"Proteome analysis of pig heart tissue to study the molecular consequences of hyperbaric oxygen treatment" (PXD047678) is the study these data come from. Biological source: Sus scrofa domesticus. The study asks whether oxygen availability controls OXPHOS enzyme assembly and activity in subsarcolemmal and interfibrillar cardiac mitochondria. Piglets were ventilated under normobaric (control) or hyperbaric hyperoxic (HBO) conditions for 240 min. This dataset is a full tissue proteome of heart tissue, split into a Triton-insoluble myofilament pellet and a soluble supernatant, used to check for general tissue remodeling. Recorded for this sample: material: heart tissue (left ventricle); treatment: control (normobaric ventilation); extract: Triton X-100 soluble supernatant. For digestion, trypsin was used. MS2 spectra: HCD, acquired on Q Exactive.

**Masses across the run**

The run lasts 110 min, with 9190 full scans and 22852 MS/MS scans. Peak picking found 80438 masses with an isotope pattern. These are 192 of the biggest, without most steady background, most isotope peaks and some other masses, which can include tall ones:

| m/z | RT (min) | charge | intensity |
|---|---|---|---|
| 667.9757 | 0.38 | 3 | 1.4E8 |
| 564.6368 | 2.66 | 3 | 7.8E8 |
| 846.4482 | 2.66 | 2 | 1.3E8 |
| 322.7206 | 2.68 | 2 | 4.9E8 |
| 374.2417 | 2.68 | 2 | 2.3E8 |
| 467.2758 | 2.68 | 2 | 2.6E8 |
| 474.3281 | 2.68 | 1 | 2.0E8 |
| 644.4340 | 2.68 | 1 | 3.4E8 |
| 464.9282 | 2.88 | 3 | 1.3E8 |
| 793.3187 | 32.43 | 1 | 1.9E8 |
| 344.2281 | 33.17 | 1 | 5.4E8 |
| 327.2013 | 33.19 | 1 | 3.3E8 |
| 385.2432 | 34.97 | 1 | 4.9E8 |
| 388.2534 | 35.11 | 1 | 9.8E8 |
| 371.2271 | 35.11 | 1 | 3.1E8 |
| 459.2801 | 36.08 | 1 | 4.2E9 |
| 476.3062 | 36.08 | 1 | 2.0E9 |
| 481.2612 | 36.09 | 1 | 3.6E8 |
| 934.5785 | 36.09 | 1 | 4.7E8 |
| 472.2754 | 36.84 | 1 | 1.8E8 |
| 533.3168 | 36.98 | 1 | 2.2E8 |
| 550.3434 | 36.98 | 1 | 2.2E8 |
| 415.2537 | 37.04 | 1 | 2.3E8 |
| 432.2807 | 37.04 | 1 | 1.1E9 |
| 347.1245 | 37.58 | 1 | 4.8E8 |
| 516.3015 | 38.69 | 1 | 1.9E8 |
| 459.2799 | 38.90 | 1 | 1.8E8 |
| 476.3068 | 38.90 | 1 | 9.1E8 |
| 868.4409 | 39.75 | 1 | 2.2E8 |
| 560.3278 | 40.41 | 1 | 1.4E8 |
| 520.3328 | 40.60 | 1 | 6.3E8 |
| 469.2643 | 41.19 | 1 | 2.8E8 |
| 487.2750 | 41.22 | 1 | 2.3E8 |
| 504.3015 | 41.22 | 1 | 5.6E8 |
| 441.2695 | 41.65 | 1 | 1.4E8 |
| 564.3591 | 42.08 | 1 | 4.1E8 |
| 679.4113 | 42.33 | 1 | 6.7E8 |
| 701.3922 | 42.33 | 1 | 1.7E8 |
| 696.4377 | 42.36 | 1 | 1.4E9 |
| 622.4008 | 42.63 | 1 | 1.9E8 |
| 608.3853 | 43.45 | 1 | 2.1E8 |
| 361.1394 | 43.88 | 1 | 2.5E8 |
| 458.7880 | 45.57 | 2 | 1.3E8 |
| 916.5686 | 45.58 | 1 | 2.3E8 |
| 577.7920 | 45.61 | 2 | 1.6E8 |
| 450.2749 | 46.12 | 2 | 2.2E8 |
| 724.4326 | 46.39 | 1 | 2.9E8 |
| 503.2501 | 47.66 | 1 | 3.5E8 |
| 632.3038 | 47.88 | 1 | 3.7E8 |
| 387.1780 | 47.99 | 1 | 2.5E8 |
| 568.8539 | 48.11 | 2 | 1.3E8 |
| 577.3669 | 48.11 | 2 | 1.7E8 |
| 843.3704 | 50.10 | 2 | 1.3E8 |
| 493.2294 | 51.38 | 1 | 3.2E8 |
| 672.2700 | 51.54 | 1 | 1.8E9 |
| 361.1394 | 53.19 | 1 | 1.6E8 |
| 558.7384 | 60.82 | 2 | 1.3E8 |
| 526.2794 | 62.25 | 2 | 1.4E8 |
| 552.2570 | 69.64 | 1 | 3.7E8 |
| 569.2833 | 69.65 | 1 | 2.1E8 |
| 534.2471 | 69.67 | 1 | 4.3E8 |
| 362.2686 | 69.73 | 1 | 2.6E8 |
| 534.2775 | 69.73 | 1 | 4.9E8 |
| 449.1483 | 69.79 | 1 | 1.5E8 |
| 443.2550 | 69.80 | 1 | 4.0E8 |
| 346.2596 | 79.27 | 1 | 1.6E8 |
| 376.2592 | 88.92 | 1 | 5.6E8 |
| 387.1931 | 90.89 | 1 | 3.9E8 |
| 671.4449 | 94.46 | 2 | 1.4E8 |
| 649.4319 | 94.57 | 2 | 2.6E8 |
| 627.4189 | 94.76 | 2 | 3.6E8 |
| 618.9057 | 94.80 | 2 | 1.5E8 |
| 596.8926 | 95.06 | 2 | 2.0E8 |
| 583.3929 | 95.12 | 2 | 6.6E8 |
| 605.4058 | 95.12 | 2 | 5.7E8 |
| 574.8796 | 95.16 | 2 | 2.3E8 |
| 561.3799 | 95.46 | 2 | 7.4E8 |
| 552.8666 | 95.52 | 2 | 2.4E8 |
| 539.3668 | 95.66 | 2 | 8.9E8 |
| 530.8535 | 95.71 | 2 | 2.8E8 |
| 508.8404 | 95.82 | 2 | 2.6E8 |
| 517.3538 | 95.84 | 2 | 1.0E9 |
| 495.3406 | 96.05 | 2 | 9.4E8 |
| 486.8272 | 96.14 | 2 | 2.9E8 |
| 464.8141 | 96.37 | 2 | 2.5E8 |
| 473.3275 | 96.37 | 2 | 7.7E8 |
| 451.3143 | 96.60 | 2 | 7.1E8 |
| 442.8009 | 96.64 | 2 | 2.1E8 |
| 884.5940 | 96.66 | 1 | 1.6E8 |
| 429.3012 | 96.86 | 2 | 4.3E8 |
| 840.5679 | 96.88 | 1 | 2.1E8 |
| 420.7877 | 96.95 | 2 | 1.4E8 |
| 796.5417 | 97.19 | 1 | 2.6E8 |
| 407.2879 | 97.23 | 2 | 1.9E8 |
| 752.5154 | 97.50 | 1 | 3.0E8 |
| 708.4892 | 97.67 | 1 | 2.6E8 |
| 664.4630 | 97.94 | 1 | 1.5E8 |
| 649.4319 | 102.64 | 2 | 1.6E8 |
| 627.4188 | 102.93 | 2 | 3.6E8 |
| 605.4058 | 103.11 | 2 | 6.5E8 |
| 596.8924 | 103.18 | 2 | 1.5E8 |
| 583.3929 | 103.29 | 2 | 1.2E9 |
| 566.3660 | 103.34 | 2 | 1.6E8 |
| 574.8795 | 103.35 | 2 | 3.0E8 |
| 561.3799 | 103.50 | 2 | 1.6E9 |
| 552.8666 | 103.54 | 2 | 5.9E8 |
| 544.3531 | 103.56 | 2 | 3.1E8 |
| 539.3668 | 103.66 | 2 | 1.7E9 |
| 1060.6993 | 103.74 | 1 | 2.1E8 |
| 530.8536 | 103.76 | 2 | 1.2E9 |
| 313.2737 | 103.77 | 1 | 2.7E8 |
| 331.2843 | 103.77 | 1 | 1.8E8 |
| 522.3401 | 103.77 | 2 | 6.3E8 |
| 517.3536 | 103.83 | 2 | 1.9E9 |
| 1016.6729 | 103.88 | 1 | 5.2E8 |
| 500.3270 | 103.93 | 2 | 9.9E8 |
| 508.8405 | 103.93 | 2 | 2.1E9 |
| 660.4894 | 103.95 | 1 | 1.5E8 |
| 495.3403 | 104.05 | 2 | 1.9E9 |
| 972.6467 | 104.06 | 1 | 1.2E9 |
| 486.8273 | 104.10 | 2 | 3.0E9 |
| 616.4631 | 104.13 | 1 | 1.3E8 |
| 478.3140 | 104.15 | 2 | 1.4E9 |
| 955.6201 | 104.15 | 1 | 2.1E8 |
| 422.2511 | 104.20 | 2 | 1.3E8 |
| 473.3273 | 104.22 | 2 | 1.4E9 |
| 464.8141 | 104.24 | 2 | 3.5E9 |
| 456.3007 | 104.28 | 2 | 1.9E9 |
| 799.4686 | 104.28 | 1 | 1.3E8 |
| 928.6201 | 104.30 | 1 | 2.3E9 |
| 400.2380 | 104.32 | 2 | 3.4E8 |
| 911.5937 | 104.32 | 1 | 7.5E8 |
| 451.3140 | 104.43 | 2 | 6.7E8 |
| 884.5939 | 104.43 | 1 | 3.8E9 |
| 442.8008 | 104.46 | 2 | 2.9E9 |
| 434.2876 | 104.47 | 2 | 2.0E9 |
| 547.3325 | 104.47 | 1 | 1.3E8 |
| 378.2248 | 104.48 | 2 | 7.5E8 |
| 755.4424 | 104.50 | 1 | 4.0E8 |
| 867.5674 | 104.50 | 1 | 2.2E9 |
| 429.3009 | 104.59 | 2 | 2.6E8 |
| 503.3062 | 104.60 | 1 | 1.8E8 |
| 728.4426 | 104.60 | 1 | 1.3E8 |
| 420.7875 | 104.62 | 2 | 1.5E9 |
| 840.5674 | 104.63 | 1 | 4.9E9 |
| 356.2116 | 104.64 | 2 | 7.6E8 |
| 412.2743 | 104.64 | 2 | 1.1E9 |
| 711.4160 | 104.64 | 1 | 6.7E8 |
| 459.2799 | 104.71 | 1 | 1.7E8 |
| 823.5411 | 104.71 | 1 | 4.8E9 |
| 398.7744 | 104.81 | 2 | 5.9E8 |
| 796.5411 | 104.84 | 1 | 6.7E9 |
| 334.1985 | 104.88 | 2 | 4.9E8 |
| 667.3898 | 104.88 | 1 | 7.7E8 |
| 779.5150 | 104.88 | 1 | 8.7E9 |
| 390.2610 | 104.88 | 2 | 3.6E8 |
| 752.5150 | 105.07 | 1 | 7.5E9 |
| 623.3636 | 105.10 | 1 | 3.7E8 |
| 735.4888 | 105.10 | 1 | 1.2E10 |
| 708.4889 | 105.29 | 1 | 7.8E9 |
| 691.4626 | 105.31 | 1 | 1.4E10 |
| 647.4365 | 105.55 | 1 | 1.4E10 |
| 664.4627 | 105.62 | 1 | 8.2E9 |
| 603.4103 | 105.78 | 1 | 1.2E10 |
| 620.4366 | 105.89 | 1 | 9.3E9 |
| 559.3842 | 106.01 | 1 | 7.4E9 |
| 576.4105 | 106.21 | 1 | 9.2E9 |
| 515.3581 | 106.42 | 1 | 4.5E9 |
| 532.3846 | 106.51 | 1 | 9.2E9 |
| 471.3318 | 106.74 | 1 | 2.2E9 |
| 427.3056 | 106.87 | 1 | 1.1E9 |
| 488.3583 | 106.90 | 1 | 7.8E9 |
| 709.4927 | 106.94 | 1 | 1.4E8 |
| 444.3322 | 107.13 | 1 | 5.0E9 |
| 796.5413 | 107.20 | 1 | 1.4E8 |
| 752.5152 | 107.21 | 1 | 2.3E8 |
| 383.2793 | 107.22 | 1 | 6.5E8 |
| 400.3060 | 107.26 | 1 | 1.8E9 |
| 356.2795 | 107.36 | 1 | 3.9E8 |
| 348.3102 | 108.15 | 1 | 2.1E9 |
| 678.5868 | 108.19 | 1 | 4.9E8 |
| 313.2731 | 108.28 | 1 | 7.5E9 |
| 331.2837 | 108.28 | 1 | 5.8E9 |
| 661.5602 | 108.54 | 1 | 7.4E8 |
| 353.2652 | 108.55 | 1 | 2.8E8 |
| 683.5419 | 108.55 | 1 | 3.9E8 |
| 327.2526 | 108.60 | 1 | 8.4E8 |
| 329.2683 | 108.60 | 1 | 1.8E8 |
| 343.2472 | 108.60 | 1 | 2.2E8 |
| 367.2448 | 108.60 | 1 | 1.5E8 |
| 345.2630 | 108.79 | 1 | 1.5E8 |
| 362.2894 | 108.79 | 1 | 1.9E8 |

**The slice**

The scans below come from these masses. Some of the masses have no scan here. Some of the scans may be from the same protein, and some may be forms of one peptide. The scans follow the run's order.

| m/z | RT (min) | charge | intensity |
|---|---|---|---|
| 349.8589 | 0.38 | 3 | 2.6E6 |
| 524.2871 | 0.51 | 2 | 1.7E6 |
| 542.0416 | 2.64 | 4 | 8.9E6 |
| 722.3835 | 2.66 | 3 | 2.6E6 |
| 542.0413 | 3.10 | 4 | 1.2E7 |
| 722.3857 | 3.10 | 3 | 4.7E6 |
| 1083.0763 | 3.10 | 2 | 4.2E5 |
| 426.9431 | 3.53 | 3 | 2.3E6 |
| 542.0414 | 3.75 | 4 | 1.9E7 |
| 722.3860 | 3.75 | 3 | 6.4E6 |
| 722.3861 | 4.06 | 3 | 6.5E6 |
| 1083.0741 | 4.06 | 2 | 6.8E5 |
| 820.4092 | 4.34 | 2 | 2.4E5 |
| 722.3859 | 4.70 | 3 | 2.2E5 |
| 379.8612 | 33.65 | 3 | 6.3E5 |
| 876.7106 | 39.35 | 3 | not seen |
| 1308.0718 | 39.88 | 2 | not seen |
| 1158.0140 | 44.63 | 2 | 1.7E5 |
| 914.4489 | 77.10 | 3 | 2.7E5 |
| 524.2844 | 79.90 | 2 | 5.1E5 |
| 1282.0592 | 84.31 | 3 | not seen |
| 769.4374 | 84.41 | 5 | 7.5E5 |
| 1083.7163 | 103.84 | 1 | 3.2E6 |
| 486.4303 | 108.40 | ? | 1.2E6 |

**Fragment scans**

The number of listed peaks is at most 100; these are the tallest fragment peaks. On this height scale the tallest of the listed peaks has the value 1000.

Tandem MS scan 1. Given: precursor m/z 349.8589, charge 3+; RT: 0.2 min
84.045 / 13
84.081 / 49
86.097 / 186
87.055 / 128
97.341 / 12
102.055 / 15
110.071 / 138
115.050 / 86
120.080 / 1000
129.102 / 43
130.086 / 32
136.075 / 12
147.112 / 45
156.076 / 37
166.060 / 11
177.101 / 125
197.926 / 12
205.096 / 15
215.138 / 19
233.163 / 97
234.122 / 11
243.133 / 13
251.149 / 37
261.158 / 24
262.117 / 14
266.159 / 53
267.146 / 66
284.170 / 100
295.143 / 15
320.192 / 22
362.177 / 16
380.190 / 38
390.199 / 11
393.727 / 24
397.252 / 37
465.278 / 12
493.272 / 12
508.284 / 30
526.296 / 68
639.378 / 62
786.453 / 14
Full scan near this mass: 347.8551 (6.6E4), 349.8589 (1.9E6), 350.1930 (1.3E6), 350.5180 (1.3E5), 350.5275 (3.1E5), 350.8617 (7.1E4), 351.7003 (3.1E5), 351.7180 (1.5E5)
Putative IDs:
  GGFFLEIHK, high, 99%
Annotated peaks: 84.045 Imm-E-H2O | 84.081 Imm-K-NH3 | 86.097 Imm-L/I | 87.055 a2 | 102.055 Imm-E | 110.071 Imm-H | 115.050 b2 | 120.080 Imm-F | 129.102 y1-H2O | 130.086 y1-NH3 | 147.112 y1 | 177.101 internal GF-CO | 205.096 internal GF | 215.138 internal LE-CO | 233.163 internal FL-CO | 234.122 a3 | 243.133 internal LE | 251.149 internal IH | 261.158 internal FL | 262.117 b3 | 266.159 y2-H2O | 267.146 y2-NH3 | 284.170 y2 | 295.143 internal FF | 320.192 y5(2+) | 380.190 internal EIH | 390.199 internal FLE | 393.727 y6(2+) | 397.252 y3 | 493.272 internal LEIH | 508.284 y4-H2O | 526.296 y4 | 639.378 y5 | 786.453 y6

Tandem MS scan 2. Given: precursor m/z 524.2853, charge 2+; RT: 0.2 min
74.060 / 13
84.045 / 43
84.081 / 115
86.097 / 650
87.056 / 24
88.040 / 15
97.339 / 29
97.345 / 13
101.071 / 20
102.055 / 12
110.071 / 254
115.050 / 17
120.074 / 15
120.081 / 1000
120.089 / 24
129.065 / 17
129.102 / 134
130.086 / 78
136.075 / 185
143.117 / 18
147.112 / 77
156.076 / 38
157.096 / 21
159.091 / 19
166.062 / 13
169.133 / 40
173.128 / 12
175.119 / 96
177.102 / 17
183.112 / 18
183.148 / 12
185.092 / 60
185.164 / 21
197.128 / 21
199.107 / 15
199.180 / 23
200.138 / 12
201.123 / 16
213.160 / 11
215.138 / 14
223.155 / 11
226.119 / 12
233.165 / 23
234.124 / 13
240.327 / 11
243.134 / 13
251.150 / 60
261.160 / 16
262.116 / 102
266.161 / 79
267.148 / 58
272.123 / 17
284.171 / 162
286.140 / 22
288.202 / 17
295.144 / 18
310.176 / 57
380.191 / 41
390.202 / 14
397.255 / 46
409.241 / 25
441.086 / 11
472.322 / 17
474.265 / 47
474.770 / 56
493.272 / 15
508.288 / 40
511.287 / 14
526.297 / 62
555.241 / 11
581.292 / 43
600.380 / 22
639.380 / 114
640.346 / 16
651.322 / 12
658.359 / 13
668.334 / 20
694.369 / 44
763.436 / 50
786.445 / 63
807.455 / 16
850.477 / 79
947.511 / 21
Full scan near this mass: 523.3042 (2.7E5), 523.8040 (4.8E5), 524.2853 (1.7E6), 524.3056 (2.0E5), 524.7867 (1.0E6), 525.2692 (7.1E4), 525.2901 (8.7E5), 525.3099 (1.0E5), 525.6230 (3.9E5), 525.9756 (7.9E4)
The same neutral mass as scan 1, in a different charge state and at about the same time. Shared peaks include scan 1's b2, b3, y1, y2, y3, y4, y5 and y6.
Putative IDs:
  GGFFLEIHK, high, 99%
Annotated peaks: 84.045 Imm-E-H2O | 84.081 Imm-K-NH3 | 86.097 Imm-L/I | 87.056 a2 | 102.055 Imm-E | 110.071 Imm-H | 115.050 b2 | 120.081 Imm-F | 129.102 y1-H2O | 130.086 y1-NH3 | 147.112 y1 | 215.138 internal LE-CO | 223.155 internal IH-CO | 233.165 internal FL-CO | 234.124 a3 | 243.134 internal LE | 251.150 internal IH | 261.160 internal FL | 262.116 b3 | 266.161 y2-H2O | 267.148 internal FF-CO | 284.171 y2 | 295.144 internal FF | 380.191 internal EIH | 390.202 internal FLE | 397.255 y3 | 493.272 internal LEIH | 508.288 y4-H2O | 526.297 y4 | 639.380 y5 | 786.445 y6

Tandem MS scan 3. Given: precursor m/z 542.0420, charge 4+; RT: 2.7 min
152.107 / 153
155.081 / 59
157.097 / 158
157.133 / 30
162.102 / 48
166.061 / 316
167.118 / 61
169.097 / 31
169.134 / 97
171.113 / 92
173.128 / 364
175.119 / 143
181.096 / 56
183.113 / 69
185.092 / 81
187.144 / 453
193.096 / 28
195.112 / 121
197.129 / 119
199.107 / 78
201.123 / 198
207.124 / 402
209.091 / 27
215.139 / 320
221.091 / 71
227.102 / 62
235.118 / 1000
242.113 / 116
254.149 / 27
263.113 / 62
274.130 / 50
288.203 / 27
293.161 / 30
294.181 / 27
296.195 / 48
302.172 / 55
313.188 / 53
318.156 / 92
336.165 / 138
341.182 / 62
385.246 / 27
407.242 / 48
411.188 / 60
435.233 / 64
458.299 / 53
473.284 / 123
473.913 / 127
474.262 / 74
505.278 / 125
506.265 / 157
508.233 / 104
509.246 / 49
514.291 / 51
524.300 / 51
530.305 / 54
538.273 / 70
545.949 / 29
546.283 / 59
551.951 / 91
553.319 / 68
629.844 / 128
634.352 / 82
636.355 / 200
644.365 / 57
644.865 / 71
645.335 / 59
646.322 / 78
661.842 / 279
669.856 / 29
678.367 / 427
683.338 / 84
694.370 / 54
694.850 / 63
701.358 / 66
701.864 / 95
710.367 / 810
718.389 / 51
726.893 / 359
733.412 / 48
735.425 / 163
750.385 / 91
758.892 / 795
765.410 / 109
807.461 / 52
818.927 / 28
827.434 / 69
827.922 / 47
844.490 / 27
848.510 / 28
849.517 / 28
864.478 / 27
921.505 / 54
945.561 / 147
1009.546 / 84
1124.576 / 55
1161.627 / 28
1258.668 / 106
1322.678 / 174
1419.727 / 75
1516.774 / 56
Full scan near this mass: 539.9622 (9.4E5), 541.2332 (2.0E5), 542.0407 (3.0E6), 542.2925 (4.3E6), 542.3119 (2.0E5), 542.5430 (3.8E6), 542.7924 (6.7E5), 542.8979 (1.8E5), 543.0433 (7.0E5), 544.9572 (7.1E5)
Putative IDs:
  LTVTPHPPPTDTTLRPM(ox)FK, high, 99%
Annotated peaks: 187.144 a2 | 197.129 b2-H2O | 215.139 b2 | 294.181 y2 | 296.195 b3-H2O | 302.172 internal TVT | 318.156 internal TPH-H2O | 336.165 internal TPH | 411.188 internal PPTD | 435.233 internal VTPH | 473.913 y12(3+) | 505.278 y8(2+) | 506.265 y13(3+) | 538.273 y4 | 551.951 y14(3+) | 629.844 y11-CH4SO(2+) | 661.842 y11(2+) | 678.367 y12-CH4SO(2+) | 694.370 y5 | 701.358 y12-H2O(2+) | 701.864 y12-H2O(2+)+i | 710.367 y12(2+) | 726.893 y13-CH4SO(2+) | 750.385 y13-NH3(2+) | 758.892 y13(2+) | 807.461 y6 | 1009.546 y8 | 1124.576 y9 | 1161.627 y10-CH4SO | 1322.678 y11 | 1419.727 y12 | 1516.774 y13

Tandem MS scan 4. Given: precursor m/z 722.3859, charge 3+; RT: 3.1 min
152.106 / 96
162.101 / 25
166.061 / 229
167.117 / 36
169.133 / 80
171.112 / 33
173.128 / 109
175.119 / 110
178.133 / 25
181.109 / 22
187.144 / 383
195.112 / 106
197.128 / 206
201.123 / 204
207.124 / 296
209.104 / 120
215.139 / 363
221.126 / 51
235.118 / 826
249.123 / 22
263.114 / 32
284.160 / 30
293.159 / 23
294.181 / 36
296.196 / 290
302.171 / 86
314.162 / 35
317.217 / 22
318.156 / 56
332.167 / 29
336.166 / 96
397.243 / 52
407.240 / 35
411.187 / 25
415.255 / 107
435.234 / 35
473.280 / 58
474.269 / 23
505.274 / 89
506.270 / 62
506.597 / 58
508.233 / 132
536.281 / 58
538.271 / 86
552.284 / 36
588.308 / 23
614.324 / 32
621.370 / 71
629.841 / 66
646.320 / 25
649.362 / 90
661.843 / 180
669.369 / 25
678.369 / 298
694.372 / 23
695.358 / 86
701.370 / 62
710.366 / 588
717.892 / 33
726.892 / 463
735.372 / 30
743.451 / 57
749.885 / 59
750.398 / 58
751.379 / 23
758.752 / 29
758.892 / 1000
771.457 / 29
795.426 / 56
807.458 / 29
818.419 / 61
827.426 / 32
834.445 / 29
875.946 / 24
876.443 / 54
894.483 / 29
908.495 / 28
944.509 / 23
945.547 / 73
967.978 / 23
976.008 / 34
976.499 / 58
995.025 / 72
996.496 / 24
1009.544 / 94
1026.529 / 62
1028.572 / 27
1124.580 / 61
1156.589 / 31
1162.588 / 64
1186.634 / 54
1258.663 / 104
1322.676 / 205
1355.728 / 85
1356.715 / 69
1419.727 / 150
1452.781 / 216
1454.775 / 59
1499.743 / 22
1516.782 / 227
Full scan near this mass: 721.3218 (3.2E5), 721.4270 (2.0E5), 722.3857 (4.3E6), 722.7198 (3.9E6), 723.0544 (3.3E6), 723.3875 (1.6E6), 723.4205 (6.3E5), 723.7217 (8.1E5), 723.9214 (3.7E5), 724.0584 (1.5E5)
The same neutral mass as scan 3, at another charge and at about the same time. Shared peaks include that scan's y8(2+), y9, y11, y11(2+), y12, y12(2+), y13 and y13(2+).
Putative IDs:
  LTVTPHPPPTDTTLRPM(ox)FK, high, 99%
Annotated peaks: 167.117 internal PP-CO | 173.128 internal TV-CO | 187.144 a2 | 195.112 internal PP | 197.128 b2-H2O | 201.123 internal TV | 207.124 internal PH-CO | 215.139 b2 | 235.118 internal PH | 284.160 internal TVT-H2O | 294.181 y2 | 296.196 b3-H2O | 302.171 internal TVT | 318.156 internal TPH-H2O | 336.166 internal TPH | 397.243 b4-H2O | 411.187 internal PPTD | 415.255 b4 | 435.234 internal VTPH | 473.280 y8-CH4SO(2+) | 474.269 y4-CH4SO | 505.274 y8(2+) | 538.271 y4 | 621.370 a6 | 629.841 y11-CH4SO(2+) | 649.362 b6 | 661.843 y11(2+) | 678.369 y12-CH4SO(2+) | 694.372 y5 | 701.370 y12-H2O(2+) | 710.366 y12(2+) | 726.892 y13-CH4SO(2+) | 743.451 y6-CH4SO | 749.885 y13-H2O(2+) | 758.892 y13(2+) | 795.426 y14-CH4SO(2+) | 807.458 y6 | 818.419 y14-H2O(2+) | 827.426 y14(2+) | 875.946 y15(2+) | 908.495 y7 | 945.547 y8-CH4SO | 976.008 y17(2+) | 1009.544 y8 | 1026.529 y18(2+) | 1124.580 y9 | 1156.589 b11 | 1322.676 y11 | 1355.728 y12-CH4SO | 1419.727 y12 | 1452.781 y13-CH4SO | 1499.743 y13-NH3 | 1516.782 y13

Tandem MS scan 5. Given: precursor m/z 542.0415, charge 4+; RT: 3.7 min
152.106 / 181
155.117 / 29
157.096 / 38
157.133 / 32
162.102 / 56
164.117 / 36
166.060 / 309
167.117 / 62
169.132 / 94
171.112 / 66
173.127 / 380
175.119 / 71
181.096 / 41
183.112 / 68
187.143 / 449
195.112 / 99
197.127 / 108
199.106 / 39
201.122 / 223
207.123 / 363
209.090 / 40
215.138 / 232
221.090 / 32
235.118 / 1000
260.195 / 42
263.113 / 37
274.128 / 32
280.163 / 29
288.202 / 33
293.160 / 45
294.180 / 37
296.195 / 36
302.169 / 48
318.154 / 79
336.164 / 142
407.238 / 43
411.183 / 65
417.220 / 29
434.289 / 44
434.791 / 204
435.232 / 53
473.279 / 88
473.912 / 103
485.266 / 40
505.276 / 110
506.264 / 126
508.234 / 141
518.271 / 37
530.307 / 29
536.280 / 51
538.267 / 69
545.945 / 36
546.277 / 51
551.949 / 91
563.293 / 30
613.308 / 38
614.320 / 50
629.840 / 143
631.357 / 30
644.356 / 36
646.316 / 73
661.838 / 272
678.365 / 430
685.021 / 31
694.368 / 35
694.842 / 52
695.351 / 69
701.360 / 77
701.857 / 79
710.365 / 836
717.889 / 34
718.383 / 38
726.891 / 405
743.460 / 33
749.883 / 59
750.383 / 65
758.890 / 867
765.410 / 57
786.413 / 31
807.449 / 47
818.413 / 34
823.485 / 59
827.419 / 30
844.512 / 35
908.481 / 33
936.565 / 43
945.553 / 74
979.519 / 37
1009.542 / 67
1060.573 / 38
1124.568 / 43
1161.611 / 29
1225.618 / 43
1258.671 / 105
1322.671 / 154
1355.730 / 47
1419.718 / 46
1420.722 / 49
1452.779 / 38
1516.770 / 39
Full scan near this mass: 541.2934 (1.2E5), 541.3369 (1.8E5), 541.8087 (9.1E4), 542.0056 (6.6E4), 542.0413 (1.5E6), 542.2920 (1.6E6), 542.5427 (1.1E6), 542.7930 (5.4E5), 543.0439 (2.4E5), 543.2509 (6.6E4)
The same neutral mass as scan 4, in a different charge state. The peaks in common include scan 4's y9, y11, y11(2+), y12, y12(2+), y13, y13(2+) and y14(2+).
Putative IDs:
  LTVTPHPPPTDTTLRPM(ox)FK, high, 99%
Annotated peaks: 187.143 a2 | 197.127 b2-H2O | 215.138 b2 | 294.180 y2 | 296.195 b3-H2O | 302.169 internal TVT | 318.154 internal TPH-H2O | 336.164 internal TPH | 411.183 internal PPTD | 435.232 internal VTPH | 473.279 y8-CH4SO(2+) | 473.912 y12(3+) | 505.276 y8(2+) | 506.264 y13(3+) | 508.234 internal PPPTD | 538.267 y4 | 551.949 y14(3+) | 613.308 y10(2+) | 629.840 y11-CH4SO(2+) | 631.357 b6-H2O | 661.838 y11(2+) | 678.365 y12-CH4SO(2+) | 694.368 y5 | 701.360 y12-H2O(2+) | 701.857 y12-NH3(2+) | 710.365 y12(2+) | 726.891 y13-CH4SO(2+) | 749.883 y13-H2O(2+) | 750.383 y13-NH3(2+) | 758.890 y13(2+) | 807.449 y6 | 818.413 y14-H2O(2+) | 827.419 y14(2+) | 1009.542 y8 | 1060.573 y9-CH4SO | 1124.568 y9 | 1225.618 y10 | 1258.671 y11-CH4SO | 1322.671 y11 | 1355.730 y12-CH4SO | 1419.718 y12 | 1420.722 y12+i | 1452.779 y13-CH4SO | 1516.770 y13

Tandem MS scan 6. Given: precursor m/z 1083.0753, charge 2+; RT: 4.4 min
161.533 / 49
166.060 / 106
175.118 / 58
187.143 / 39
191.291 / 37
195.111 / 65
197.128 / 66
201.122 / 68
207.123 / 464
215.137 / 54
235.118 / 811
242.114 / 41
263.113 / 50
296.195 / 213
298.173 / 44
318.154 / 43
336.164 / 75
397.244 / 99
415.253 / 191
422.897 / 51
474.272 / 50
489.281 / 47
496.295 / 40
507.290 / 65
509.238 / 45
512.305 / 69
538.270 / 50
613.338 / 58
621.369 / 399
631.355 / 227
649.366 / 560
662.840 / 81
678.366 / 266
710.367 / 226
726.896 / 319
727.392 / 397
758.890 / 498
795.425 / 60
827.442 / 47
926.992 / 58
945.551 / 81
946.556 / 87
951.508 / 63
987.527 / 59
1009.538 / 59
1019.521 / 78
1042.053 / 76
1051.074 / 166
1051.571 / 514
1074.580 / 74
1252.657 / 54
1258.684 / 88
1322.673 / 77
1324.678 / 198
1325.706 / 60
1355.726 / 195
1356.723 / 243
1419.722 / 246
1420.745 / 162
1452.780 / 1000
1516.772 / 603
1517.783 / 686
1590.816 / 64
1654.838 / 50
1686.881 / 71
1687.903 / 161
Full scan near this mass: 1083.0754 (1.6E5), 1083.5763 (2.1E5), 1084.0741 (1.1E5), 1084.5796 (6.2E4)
Same neutral mass as scan 4, at another charge. Shared peaks include that scan's b6, y4, y8, y11, y12, y12(2+), y13 and y13(2+).
Putative IDs:
  LTVTPHPPPTDTTLRPM(ox)FK, fairly high, 90%
Annotated peaks: 187.143 a2 | 197.128 b2-H2O | 215.137 b2 | 296.195 b3-H2O | 298.173 internal VTP | 318.154 internal TPH-H2O | 336.164 internal TPH | 397.244 b4-H2O | 415.253 b4 | 512.305 b5 | 538.270 y4 | 621.369 a6 | 631.355 b6-H2O | 649.366 b6 | 678.366 y12-CH4SO(2+) | 710.367 y12(2+) | 726.896 y13-CH4SO(2+) | 727.392 b14-H2O(2+) | 758.890 y13(2+) | 945.551 y8-CH4SO | 946.556 y8-CH4SO+i | 1009.538 y8 | 1051.074 precursor-CH4SO(2+) | 1322.673 y11 | 1355.726 y12-CH4SO | 1356.723 y12-CH4SO+i | 1419.722 y12 | 1452.780 y13-CH4SO | 1516.772 y13 | 1517.783 y13+i | 1686.881 y15-CH4SO

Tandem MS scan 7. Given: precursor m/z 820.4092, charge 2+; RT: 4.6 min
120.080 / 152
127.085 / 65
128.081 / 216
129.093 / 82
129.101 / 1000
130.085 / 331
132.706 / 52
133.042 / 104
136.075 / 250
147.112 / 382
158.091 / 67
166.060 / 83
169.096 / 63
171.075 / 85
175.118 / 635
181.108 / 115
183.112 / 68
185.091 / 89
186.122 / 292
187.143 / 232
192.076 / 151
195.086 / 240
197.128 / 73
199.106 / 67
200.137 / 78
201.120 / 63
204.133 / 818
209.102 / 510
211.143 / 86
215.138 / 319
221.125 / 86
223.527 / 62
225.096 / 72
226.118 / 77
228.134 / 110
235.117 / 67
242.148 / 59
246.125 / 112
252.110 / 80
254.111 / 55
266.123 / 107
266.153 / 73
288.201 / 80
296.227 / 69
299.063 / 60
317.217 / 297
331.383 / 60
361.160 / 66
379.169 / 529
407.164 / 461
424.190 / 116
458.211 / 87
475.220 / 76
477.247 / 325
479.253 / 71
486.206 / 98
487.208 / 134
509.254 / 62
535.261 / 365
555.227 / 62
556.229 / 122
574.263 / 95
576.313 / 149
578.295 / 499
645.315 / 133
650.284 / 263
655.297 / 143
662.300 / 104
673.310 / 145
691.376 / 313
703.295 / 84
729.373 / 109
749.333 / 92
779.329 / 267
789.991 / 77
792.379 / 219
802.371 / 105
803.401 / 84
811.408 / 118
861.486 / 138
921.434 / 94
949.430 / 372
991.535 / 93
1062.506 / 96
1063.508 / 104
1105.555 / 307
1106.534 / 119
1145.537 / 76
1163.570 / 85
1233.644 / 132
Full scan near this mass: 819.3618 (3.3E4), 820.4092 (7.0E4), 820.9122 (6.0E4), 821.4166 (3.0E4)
Putative IDs:
  (pyro)-QASHKDEGILTC(cam)IGK, high, 99%
Annotated peaks: 129.101 y1-H2O | 130.085 y1-NH3 | 133.042 Imm-C(cam) | 147.112 y1 | 186.122 y2-H2O | 204.133 y2 | 317.217 y3 | 379.169 a4 | 407.164 b4 | 475.220 b9(2+) | 477.247 y4 | 535.261 b5 | 578.295 y5 | 650.284 b6 | 662.300 b12(2+) | 691.376 y6 | 729.373 y13(2+) | 779.329 b7 | 811.408 precursor-H2O(2+) | 861.486 y8 | 921.434 a9 | 949.430 b9 | 1062.506 b10 | 1063.508 b10+i | 1105.555 y10 | 1145.537 b11-H2O | 1163.570 b11 | 1233.644 y11

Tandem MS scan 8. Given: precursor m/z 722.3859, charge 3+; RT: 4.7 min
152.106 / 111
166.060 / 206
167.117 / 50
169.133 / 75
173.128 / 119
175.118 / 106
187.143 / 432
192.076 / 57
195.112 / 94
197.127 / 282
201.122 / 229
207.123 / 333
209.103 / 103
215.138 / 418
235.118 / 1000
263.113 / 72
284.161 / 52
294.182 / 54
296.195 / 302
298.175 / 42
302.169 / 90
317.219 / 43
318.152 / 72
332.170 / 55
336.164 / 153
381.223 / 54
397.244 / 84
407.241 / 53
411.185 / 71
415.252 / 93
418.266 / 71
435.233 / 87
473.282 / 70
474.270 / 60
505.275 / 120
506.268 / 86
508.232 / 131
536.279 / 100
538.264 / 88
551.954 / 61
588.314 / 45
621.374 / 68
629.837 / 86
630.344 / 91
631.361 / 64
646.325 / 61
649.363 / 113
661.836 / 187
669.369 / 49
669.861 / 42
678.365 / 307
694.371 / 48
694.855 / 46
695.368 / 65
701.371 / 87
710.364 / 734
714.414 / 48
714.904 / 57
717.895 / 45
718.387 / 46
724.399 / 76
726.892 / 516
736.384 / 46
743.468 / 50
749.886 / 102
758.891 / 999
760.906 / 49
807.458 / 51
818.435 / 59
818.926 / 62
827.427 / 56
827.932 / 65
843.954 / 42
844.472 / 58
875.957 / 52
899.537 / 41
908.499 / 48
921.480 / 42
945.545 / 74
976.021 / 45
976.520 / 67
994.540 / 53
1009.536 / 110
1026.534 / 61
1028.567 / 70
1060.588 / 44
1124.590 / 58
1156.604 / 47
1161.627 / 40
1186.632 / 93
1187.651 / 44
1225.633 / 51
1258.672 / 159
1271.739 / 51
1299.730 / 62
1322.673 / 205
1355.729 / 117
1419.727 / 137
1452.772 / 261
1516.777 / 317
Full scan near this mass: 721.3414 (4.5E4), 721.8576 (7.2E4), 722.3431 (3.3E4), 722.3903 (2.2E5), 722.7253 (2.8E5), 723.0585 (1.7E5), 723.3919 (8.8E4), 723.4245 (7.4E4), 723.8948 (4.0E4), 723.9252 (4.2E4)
The same precursor as scan 4, but 2 min later. Recurring here: scan 4's y12, y12(2+), y13, y13(2+), y14(2+), y15(2+), y17(2+) and y18(2+).
Putative IDs:
  LTVTPHPPPTDTTLRPM(ox)FK, high, 99%
Annotated peaks: 167.117 internal PP-CO | 173.128 internal TV-CO | 187.143 a2 | 195.112 internal PP | 197.127 b2-H2O | 201.122 internal TV | 207.123 internal PH-CO | 215.138 b2 | 235.118 internal PH | 284.161 internal TVT-H2O | 294.182 y2 | 296.195 b3-H2O | 298.175 internal VTP | 302.169 internal TVT | 332.170 internal PHP | 336.164 internal TPH | 397.244 b4-H2O | 411.185 internal PPTD | 415.252 b4 | 435.233 internal VTPH | 473.282 y8-CH4SO(2+) | 474.270 y4-CH4SO | 505.275 y8(2+) | 538.264 y4 | 621.374 a6 | 629.837 y11-CH4SO(2+) | 630.344 y11-CH4SO(2+)+i | 631.361 b6-H2O | 649.363 b6 | 661.836 y11(2+) | 678.365 y12-CH4SO(2+) | 694.371 y5 | 701.371 y12-H2O(2+) | 710.364 y12(2+) | 726.892 y13-CH4SO(2+) | 736.384 b14(2+) | 749.886 y13-H2O(2+) | 758.891 y13(2+) | 807.458 y6 | 818.435 y14-H2O(2+) | 818.926 y14-NH3(2+) | 827.427 y14(2+) | 827.932 y14(2+)+i | 843.954 y15-CH4SO(2+) | 875.957 y15(2+) | 908.499 y7 | 945.545 y8-CH4SO | 976.021 y17(2+) | 976.520 y17(2+)+i | 1009.536 y8 | 1026.534 y18(2+) | 1124.590 y9 | 1156.604 b11 | 1161.627 y10-CH4SO | 1225.633 y10 | 1258.672 y11-CH4SO | 1322.673 y11 | 1355.729 y12-CH4SO | 1419.727 y12 | 1452.772 y13-CH4SO | 1516.777 y13

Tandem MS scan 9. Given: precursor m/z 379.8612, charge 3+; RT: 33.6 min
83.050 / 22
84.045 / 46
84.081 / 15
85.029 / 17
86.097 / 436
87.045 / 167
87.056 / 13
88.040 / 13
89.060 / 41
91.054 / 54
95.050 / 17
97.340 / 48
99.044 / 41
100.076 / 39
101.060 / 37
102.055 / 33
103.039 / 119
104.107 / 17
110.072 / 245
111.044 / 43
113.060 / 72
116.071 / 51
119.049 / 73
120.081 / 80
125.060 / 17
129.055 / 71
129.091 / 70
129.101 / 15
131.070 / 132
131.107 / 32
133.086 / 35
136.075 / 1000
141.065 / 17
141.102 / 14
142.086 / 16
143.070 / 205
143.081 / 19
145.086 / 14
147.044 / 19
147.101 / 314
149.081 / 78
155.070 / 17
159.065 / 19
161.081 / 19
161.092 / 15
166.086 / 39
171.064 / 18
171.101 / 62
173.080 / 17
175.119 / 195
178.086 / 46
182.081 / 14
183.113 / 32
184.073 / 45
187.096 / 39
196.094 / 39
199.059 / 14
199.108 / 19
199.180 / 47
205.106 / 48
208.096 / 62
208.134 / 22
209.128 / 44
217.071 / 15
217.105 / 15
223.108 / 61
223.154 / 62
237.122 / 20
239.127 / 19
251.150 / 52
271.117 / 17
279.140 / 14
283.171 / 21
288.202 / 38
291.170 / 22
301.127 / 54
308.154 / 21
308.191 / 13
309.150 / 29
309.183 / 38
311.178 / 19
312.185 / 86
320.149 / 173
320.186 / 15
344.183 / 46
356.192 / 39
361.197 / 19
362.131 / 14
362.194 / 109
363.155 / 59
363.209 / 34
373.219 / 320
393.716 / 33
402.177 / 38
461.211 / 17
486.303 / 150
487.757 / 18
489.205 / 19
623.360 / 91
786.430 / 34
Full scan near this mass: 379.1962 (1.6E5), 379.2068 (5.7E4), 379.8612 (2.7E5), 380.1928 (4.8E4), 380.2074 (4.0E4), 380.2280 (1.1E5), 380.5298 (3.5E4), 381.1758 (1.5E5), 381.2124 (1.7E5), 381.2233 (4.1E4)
Putative IDs:
  YSTYHIPTR, high, 99%
Annotated peaks: 86.097 Imm-L/I | 110.072 Imm-H | 136.075 Imm-Y | 175.119 y1 | 199.108 internal PT | 223.108 a2 | 223.154 internal HI-CO | 251.150 internal HI | 301.127 internal YH | 312.185 y5(2+) | 356.192 y3-NH3 | 373.219 y3 | 393.716 y6(2+) | 402.177 internal TYH | 486.303 y4 | 487.757 y8(2+) | 623.360 y5 | 786.430 y6

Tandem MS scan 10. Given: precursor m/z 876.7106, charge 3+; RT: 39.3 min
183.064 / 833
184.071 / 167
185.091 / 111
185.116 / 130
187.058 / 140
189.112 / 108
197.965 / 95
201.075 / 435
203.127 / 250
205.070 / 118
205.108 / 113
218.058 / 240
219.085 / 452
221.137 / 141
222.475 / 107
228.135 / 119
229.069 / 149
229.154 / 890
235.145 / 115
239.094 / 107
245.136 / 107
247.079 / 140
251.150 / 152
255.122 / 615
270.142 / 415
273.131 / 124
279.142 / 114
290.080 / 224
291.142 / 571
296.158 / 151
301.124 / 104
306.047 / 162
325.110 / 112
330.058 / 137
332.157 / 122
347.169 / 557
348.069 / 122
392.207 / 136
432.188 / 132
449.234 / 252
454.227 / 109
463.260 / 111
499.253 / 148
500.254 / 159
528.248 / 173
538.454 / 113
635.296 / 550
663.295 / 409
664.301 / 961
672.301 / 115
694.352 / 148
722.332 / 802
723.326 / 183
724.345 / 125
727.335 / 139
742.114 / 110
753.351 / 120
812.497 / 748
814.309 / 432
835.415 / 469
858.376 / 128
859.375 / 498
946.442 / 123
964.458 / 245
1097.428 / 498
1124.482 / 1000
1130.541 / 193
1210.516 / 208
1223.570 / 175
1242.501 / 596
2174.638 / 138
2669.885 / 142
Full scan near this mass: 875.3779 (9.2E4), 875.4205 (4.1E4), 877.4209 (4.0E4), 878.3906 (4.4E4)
Putative IDs:
  IHNLSESDC(cam)GEYVC(cam)EISGEGGTSK, fairly high, 90%
Annotated peaks: 251.150 b2 | 392.207 y4 | 449.234 y5 | 635.296 y7 | 694.352 b6 | 722.332 y8 | 835.415 y9 | 946.442 y10-H2O | 964.458 y10 | 1124.482 y11 | 1223.570 y12 | 1242.501 b11

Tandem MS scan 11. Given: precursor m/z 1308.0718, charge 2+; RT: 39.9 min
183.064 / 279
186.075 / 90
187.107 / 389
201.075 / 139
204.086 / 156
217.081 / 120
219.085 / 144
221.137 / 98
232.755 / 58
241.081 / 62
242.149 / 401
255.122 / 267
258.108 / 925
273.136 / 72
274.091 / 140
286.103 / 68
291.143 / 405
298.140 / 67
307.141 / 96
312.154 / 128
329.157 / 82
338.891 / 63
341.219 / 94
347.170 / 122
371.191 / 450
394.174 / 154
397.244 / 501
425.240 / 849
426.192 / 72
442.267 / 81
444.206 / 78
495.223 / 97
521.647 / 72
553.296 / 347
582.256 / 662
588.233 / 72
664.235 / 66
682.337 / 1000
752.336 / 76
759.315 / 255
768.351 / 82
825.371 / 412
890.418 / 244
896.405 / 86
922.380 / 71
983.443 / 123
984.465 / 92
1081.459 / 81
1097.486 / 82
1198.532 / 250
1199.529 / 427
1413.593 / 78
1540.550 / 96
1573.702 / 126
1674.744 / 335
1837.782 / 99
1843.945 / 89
Putative IDs:
  TDTSDSGLYTC(cam)TITN(deam)SAGSVSTSC(cam)K selected as M+1, low, 55%
  TDTSDSGLYTC(cam)TITNSAGSVSTSC(cam)K selected as M+2, very low, 35%
A deamidated peptide is hard to tell from a heavier isotope of the unmodified one.
Annotated peaks for the first candidate: 217.081 b2 | 307.141 y2 | 394.174 y3 | 495.223 y4 | 582.256 y5 | 664.235 b7 | 759.315 b8-H2O | 768.351 y7 | 825.371 y8 | 896.405 y9 | 922.380 b9-H2O | 983.443 y10 | 1081.459 y11-NH3 | 1199.529 y12 | 1573.702 y15 | 1674.744 y16 | 1837.782 y17

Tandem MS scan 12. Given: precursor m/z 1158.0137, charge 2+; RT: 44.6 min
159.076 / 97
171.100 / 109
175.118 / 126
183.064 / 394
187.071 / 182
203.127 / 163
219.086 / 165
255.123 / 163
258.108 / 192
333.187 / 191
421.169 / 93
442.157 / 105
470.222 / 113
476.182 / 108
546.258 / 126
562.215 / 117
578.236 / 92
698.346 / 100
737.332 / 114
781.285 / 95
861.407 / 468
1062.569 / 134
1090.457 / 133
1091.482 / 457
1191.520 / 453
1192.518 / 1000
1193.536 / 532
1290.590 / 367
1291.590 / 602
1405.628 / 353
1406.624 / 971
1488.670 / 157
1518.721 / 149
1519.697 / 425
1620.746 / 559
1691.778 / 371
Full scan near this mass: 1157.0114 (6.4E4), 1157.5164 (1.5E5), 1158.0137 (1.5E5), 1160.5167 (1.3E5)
Putative IDs:
  GEASDYATLDVTGGDYTTYASR selected as M+2, fairly high, 90%
Annotated peaks: 159.076 a2 | 175.118 y1 | 187.071 b2 | 258.108 b3 | 333.187 y3 | 442.157 b5-H2O | 698.346 y6 | 861.407 y7 | 1191.520 y11 | 1192.518 y11+i | 1290.590 y12 | 1291.590 y12+i | 1405.628 y13 | 1406.624 y13+i

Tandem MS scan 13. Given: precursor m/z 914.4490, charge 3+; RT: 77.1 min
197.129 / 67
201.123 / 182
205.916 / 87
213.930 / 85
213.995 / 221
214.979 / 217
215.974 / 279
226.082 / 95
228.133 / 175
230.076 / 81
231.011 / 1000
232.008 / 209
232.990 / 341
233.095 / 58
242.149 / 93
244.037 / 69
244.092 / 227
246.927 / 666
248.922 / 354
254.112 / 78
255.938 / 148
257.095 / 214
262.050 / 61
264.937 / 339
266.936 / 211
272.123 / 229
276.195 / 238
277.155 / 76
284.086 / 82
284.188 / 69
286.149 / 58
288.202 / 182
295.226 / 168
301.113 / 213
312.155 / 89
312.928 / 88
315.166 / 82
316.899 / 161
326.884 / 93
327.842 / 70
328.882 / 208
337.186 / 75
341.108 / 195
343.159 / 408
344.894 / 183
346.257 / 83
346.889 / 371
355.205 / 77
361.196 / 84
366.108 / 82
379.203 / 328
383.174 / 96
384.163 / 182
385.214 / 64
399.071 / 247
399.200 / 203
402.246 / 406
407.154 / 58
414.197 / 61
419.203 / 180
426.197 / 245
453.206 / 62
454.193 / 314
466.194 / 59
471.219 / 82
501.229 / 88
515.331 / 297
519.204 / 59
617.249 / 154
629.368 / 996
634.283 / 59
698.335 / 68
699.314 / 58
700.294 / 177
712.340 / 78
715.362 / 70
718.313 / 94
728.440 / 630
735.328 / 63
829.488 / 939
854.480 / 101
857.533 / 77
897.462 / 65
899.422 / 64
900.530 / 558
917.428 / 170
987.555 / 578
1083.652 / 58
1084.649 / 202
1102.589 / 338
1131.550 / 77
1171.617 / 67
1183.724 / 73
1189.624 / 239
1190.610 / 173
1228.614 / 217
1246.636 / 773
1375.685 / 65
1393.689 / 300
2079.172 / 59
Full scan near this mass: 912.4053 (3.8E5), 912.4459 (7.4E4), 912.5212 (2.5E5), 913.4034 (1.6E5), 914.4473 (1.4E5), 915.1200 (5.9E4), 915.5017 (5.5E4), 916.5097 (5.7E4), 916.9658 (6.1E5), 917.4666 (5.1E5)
Putative IDs:
  QDGGLYTLSLGNEFGSDSATVNINIR, high, 99%
Annotated peaks: 201.123 internal LS | 226.082 b2-H2O | 228.133 internal NI | 230.076 internal DGG | 244.092 b2 | 277.155 internal LY | 284.086 b3-NH3 | 288.202 y2 | 301.113 b3 | 315.166 internal TVN | 341.108 b4-NH3 | 343.159 internal DGGL | 385.214 y3-NH3 | 402.246 y3 | 407.154 internal FGSD | 414.197 internal LGNE | 453.206 b5-H2O | 454.193 b5-NH3 | 471.219 b5 | 515.331 y4 | 617.249 b6-NH3 | 629.368 y5 | 634.283 b6 | 728.440 y6 | 735.328 b7 | 829.488 y7 | 900.530 y8 | 917.428 b9-H2O | 987.555 y9 | 1102.589 y10 | 1171.617 y11-H2O | 1189.624 y11 | 1228.614 y12-H2O | 1246.636 y12 | 1375.685 y13-H2O | 1393.689 y13

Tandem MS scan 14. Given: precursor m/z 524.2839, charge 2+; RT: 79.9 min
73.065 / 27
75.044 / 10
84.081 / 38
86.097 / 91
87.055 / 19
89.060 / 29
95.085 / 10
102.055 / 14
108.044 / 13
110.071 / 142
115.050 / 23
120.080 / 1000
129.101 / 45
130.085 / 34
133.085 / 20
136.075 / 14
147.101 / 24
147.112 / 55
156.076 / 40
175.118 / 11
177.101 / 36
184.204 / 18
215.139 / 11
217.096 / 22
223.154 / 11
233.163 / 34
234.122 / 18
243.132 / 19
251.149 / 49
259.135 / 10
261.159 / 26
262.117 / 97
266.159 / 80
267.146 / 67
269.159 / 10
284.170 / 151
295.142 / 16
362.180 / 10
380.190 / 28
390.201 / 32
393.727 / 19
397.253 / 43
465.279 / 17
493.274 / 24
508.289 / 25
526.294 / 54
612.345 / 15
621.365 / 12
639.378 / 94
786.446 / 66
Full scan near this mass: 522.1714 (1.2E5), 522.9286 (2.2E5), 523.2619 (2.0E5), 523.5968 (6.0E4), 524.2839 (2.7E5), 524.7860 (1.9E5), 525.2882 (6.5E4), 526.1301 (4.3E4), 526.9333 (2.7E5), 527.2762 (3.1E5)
The same neutral mass as scan 1, at another charge, but 80 min later. The peaks in common include scan 1's b3, y1, y2, y3, y4, y5, y6 and y6(2+).
Putative IDs:
  GGFFLEIHK, high, 99%
Annotated peaks: 84.081 Imm-K-NH3 | 86.097 Imm-L/I | 87.055 a2 | 102.055 Imm-E | 110.071 Imm-H | 115.050 b2 | 120.080 Imm-F | 129.101 y1-H2O | 130.085 y1-NH3 | 147.112 y1 | 215.139 internal LE-CO | 223.154 internal IH-CO | 233.163 internal FL-CO | 234.122 a3 | 243.132 internal LE | 251.149 internal IH | 261.159 internal FL | 262.117 b3 | 266.159 y2-H2O | 267.146 y2-NH3 | 284.170 y2 | 295.142 internal FF | 362.180 internal EIH-H2O | 380.190 internal EIH | 390.201 internal FLE | 393.727 y6(2+) | 397.253 y3 | 493.274 internal LEIH | 508.289 y4-H2O | 526.294 y4 | 621.365 y5-H2O | 639.378 y5 | 786.446 y6

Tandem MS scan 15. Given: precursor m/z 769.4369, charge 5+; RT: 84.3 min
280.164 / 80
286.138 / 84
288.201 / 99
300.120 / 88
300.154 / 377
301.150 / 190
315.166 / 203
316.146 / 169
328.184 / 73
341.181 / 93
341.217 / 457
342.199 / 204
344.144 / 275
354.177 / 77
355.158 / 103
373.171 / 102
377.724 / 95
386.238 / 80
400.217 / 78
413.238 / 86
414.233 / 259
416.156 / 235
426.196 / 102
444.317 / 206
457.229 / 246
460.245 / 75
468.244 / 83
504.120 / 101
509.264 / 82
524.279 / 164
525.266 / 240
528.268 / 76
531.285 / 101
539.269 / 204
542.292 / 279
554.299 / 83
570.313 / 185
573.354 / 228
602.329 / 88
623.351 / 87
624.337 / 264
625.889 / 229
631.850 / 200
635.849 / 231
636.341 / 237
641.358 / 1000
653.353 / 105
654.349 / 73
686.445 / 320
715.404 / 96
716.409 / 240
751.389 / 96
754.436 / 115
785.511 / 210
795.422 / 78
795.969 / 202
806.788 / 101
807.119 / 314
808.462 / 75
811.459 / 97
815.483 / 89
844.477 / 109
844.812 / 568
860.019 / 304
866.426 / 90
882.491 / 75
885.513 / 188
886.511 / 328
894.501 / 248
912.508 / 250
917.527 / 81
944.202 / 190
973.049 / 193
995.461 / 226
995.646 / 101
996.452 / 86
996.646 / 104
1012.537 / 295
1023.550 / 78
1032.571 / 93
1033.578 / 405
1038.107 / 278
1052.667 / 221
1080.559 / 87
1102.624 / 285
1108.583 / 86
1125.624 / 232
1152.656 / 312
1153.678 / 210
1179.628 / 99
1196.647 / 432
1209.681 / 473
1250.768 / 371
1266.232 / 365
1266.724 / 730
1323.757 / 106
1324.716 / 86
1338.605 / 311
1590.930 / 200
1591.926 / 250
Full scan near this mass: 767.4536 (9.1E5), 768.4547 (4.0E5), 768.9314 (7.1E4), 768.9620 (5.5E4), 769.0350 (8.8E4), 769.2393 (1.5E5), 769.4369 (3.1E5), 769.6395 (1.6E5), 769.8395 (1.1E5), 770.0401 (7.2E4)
Putative IDs:
  VQLSNVLGTVDAILDVEIQDKPDKPTGPIVIEALLK selected as M+2, high, 99%
Annotated peaks: 286.138 internal VDA | 300.154 internal DAI | 301.150 internal SNV | 315.166 internal LSN | 316.146 internal TVD | 328.184 internal LDV | 341.181 internal DKP | 341.217 b3 | 342.199 internal ILD | 344.144 internal DVE | 373.171 internal GTVD | 413.238 internal DAIL | 414.233 internal LSNV | 444.317 y4 | 457.229 internal LDVE | 524.279 b5-H2O | 525.266 b5-NH3 | 542.292 b5 | 573.354 y5 | 623.351 b6-H2O | 624.337 b6-NH3 | 625.889 y12(2+) | 641.358 b6 | 686.445 y6 | 754.436 b7 | 785.511 y7 | 795.969 y15(2+) | 806.788 y22(3+) | 807.119 y22(3+)+i | 811.459 b8 | 844.477 y23(3+) | 844.812 y23(3+)+i | 860.019 y16(2+) | 894.501 b9-H2O | 912.508 b9 | 917.527 y17(2+) | 944.202 y26(3+) | 973.049 y18-NH3(2+) | 995.646 y9 | 996.646 y9+i | 1038.107 y19(2+) | 1052.667 y10 | 1102.624 y20(2+) | 1108.583 b11-H2O | 1179.628 b12-H2O | 1209.681 y22(2+) | 1250.768 y12 | 1266.232 y23(2+) | 1266.724 y23(2+)+i | 1590.930 y15 | 1591.926 y30-H2O(2+)

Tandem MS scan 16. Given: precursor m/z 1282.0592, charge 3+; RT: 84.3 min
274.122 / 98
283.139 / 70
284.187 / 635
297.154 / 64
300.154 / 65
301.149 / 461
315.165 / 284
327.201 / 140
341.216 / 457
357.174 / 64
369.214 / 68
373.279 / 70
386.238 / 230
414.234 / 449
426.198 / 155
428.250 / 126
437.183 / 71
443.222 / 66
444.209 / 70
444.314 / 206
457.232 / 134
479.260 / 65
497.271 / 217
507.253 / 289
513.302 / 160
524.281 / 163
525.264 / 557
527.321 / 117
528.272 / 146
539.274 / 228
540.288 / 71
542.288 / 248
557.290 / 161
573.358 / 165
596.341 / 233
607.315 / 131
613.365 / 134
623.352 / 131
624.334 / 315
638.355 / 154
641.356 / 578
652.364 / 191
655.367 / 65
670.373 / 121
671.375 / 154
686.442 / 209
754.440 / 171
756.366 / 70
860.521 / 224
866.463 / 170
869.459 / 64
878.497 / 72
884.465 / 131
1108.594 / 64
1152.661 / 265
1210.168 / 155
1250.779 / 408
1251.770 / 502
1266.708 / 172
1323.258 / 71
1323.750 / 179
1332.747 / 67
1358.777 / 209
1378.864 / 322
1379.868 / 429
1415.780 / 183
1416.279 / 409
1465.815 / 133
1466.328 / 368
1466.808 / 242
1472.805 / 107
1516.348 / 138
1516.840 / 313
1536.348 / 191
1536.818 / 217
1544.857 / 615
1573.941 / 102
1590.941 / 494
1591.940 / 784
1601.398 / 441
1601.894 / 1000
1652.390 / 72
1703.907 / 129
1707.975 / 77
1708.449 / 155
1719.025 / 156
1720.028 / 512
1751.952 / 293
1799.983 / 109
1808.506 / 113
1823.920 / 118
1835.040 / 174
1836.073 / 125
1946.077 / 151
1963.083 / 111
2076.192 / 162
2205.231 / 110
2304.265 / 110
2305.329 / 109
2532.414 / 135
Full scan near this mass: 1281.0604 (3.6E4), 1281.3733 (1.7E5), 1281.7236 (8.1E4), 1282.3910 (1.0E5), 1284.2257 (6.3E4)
Putative IDs:
  VQLSNVLGTVDAILDVEIQ(deam)DKPDKPTGPIVIEALLK selected as M+2, fairly high, 90%
Annotated peaks: 283.139 internal SNV-H2O | 297.154 internal LSN-H2O | 300.154 internal DAI | 301.149 internal SNV | 315.165 internal LSN | 327.201 internal NVL | 341.216 b3 | 369.214 internal TGPI | 373.279 y3 | 414.234 internal LSNV | 428.250 b4 | 443.222 internal QLSN | 444.314 y4 | 524.281 b5-H2O | 525.264 b5-NH3 | 542.288 b5 | 573.358 y5 | 613.365 a6 | 623.352 b6-H2O | 624.334 b6-NH3 | 641.356 b6 | 686.442 y6 | 754.440 b7 | 1108.594 b11-H2O | 1152.661 y21(2+) | 1210.168 y22(2+) | 1250.779 y12 | 1266.708 y23(2+) | 1323.258 y24(2+) | 1323.750 y24(2+)+i | 1358.777 y25(2+) | 1378.864 y13 | 1379.868 y13+i | 1416.279 y26(2+) | 1465.815 y27(2+) | 1466.328 y27(2+)+i | 1472.805 b28(2+) | 1516.348 y28(2+) | 1516.840 y28(2+)+i | 1536.348 y29-NH3(2+) | 1544.857 y29(2+) | 1573.941 y15-NH3 | 1590.941 y15 | 1591.940 y15+i | 1601.398 y30(2+) | 1601.894 y30(2+)+i | 1707.975 y32(2+) | 1719.025 y16 | 1720.028 y16+i | 1946.077 y18-NH3 | 1963.083 y18 | 2076.192 y19 | 2205.231 y20 | 2304.265 y21 | 2532.414 y23

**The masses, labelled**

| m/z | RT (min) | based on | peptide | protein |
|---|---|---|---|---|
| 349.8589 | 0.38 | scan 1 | GGFFLEIHK | Titin (A0A8D0P1X1) |
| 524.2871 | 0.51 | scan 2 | GGFFLEIHK | Titin (A0A8D0P1X1) |
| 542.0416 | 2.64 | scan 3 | LTVTPHPPPTDTTLRPM(ox)FK | Titin (A0A8D0P1X1) |
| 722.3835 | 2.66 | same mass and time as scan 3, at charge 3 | LTVTPHPPPTDTTLRPM(ox)FK | Titin (A0A8D0P1X1) |
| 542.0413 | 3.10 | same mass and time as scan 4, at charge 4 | LTVTPHPPPTDTTLRPM(ox)FK | Titin (A0A8D0P1X1) |
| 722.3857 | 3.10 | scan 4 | LTVTPHPPPTDTTLRPM(ox)FK | Titin (A0A8D0P1X1) |
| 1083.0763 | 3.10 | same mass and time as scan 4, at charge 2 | LTVTPHPPPTDTTLRPM(ox)FK | Titin (A0A8D0P1X1) |
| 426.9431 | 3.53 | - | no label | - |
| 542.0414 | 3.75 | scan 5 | LTVTPHPPPTDTTLRPM(ox)FK | Titin (A0A8D0P1X1) |
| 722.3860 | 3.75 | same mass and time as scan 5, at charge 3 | LTVTPHPPPTDTTLRPM(ox)FK | Titin (A0A8D0P1X1) |
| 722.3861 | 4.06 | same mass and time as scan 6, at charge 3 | LTVTPHPPPTDTTLRPM(ox)FK | Titin (A0A8D0P1X1) |
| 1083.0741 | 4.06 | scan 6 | LTVTPHPPPTDTTLRPM(ox)FK | Titin (A0A8D0P1X1) |
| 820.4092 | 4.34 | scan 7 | (pyro)-QASHKDEGILTC(cam)IGK | Titin (A0A8D0P1X1) |
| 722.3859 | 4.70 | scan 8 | LTVTPHPPPTDTTLRPM(ox)FK | Titin (A0A8D0P1X1) |
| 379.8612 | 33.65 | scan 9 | YSTYHIPTR | Titin (A0A8D0P1X1) |
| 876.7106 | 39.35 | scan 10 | IHNLSESDC(cam)GEYVC(cam)EISGEGGTSK | Titin (A0A8D0P1X1) |
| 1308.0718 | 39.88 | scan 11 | TDTSDSGLYTC(cam)TITN(deam)SAGSVSTSC(cam)K selected as M+1 (uncertain) | Titin (A0A8D0P1X1) |
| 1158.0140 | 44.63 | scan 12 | GEASDYATLDVTGGDYTTYASR selected as M+2 | Titin (A0A8D0P1X1) |
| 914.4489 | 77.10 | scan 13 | QDGGLYTLSLGNEFGSDSATVNINIR | Titin (A0A8D0P1X1) |
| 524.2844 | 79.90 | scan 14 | GGFFLEIHK | Titin (A0A8D0P1X1) |
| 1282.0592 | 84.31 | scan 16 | VQLSNVLGTVDAILDVEIQ(deam)DKPDKPTGPIVIEALLK selected as M+2 | Titin (A0A8D0P1X1) |
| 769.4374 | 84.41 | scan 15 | VQLSNVLGTVDAILDVEIQDKPDKPTGPIVIEALLK selected as M+2 | Titin (A0A8D0P1X1) |
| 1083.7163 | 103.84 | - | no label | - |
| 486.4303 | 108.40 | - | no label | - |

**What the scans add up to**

- Scans 1, 2, 3, 4, 5, 6, 7, 8, 9, 10, 11, 12, 13, 14, 15 and 16: 9 peptides of Titin (A0A8D0P1X1). These scans cover residues 24310-24345, 25388-25406, 25768-25776, 26061-26082, 26388-26411, 26515-26548, 26708-26722 and 27007-27032 of its 27034 residues.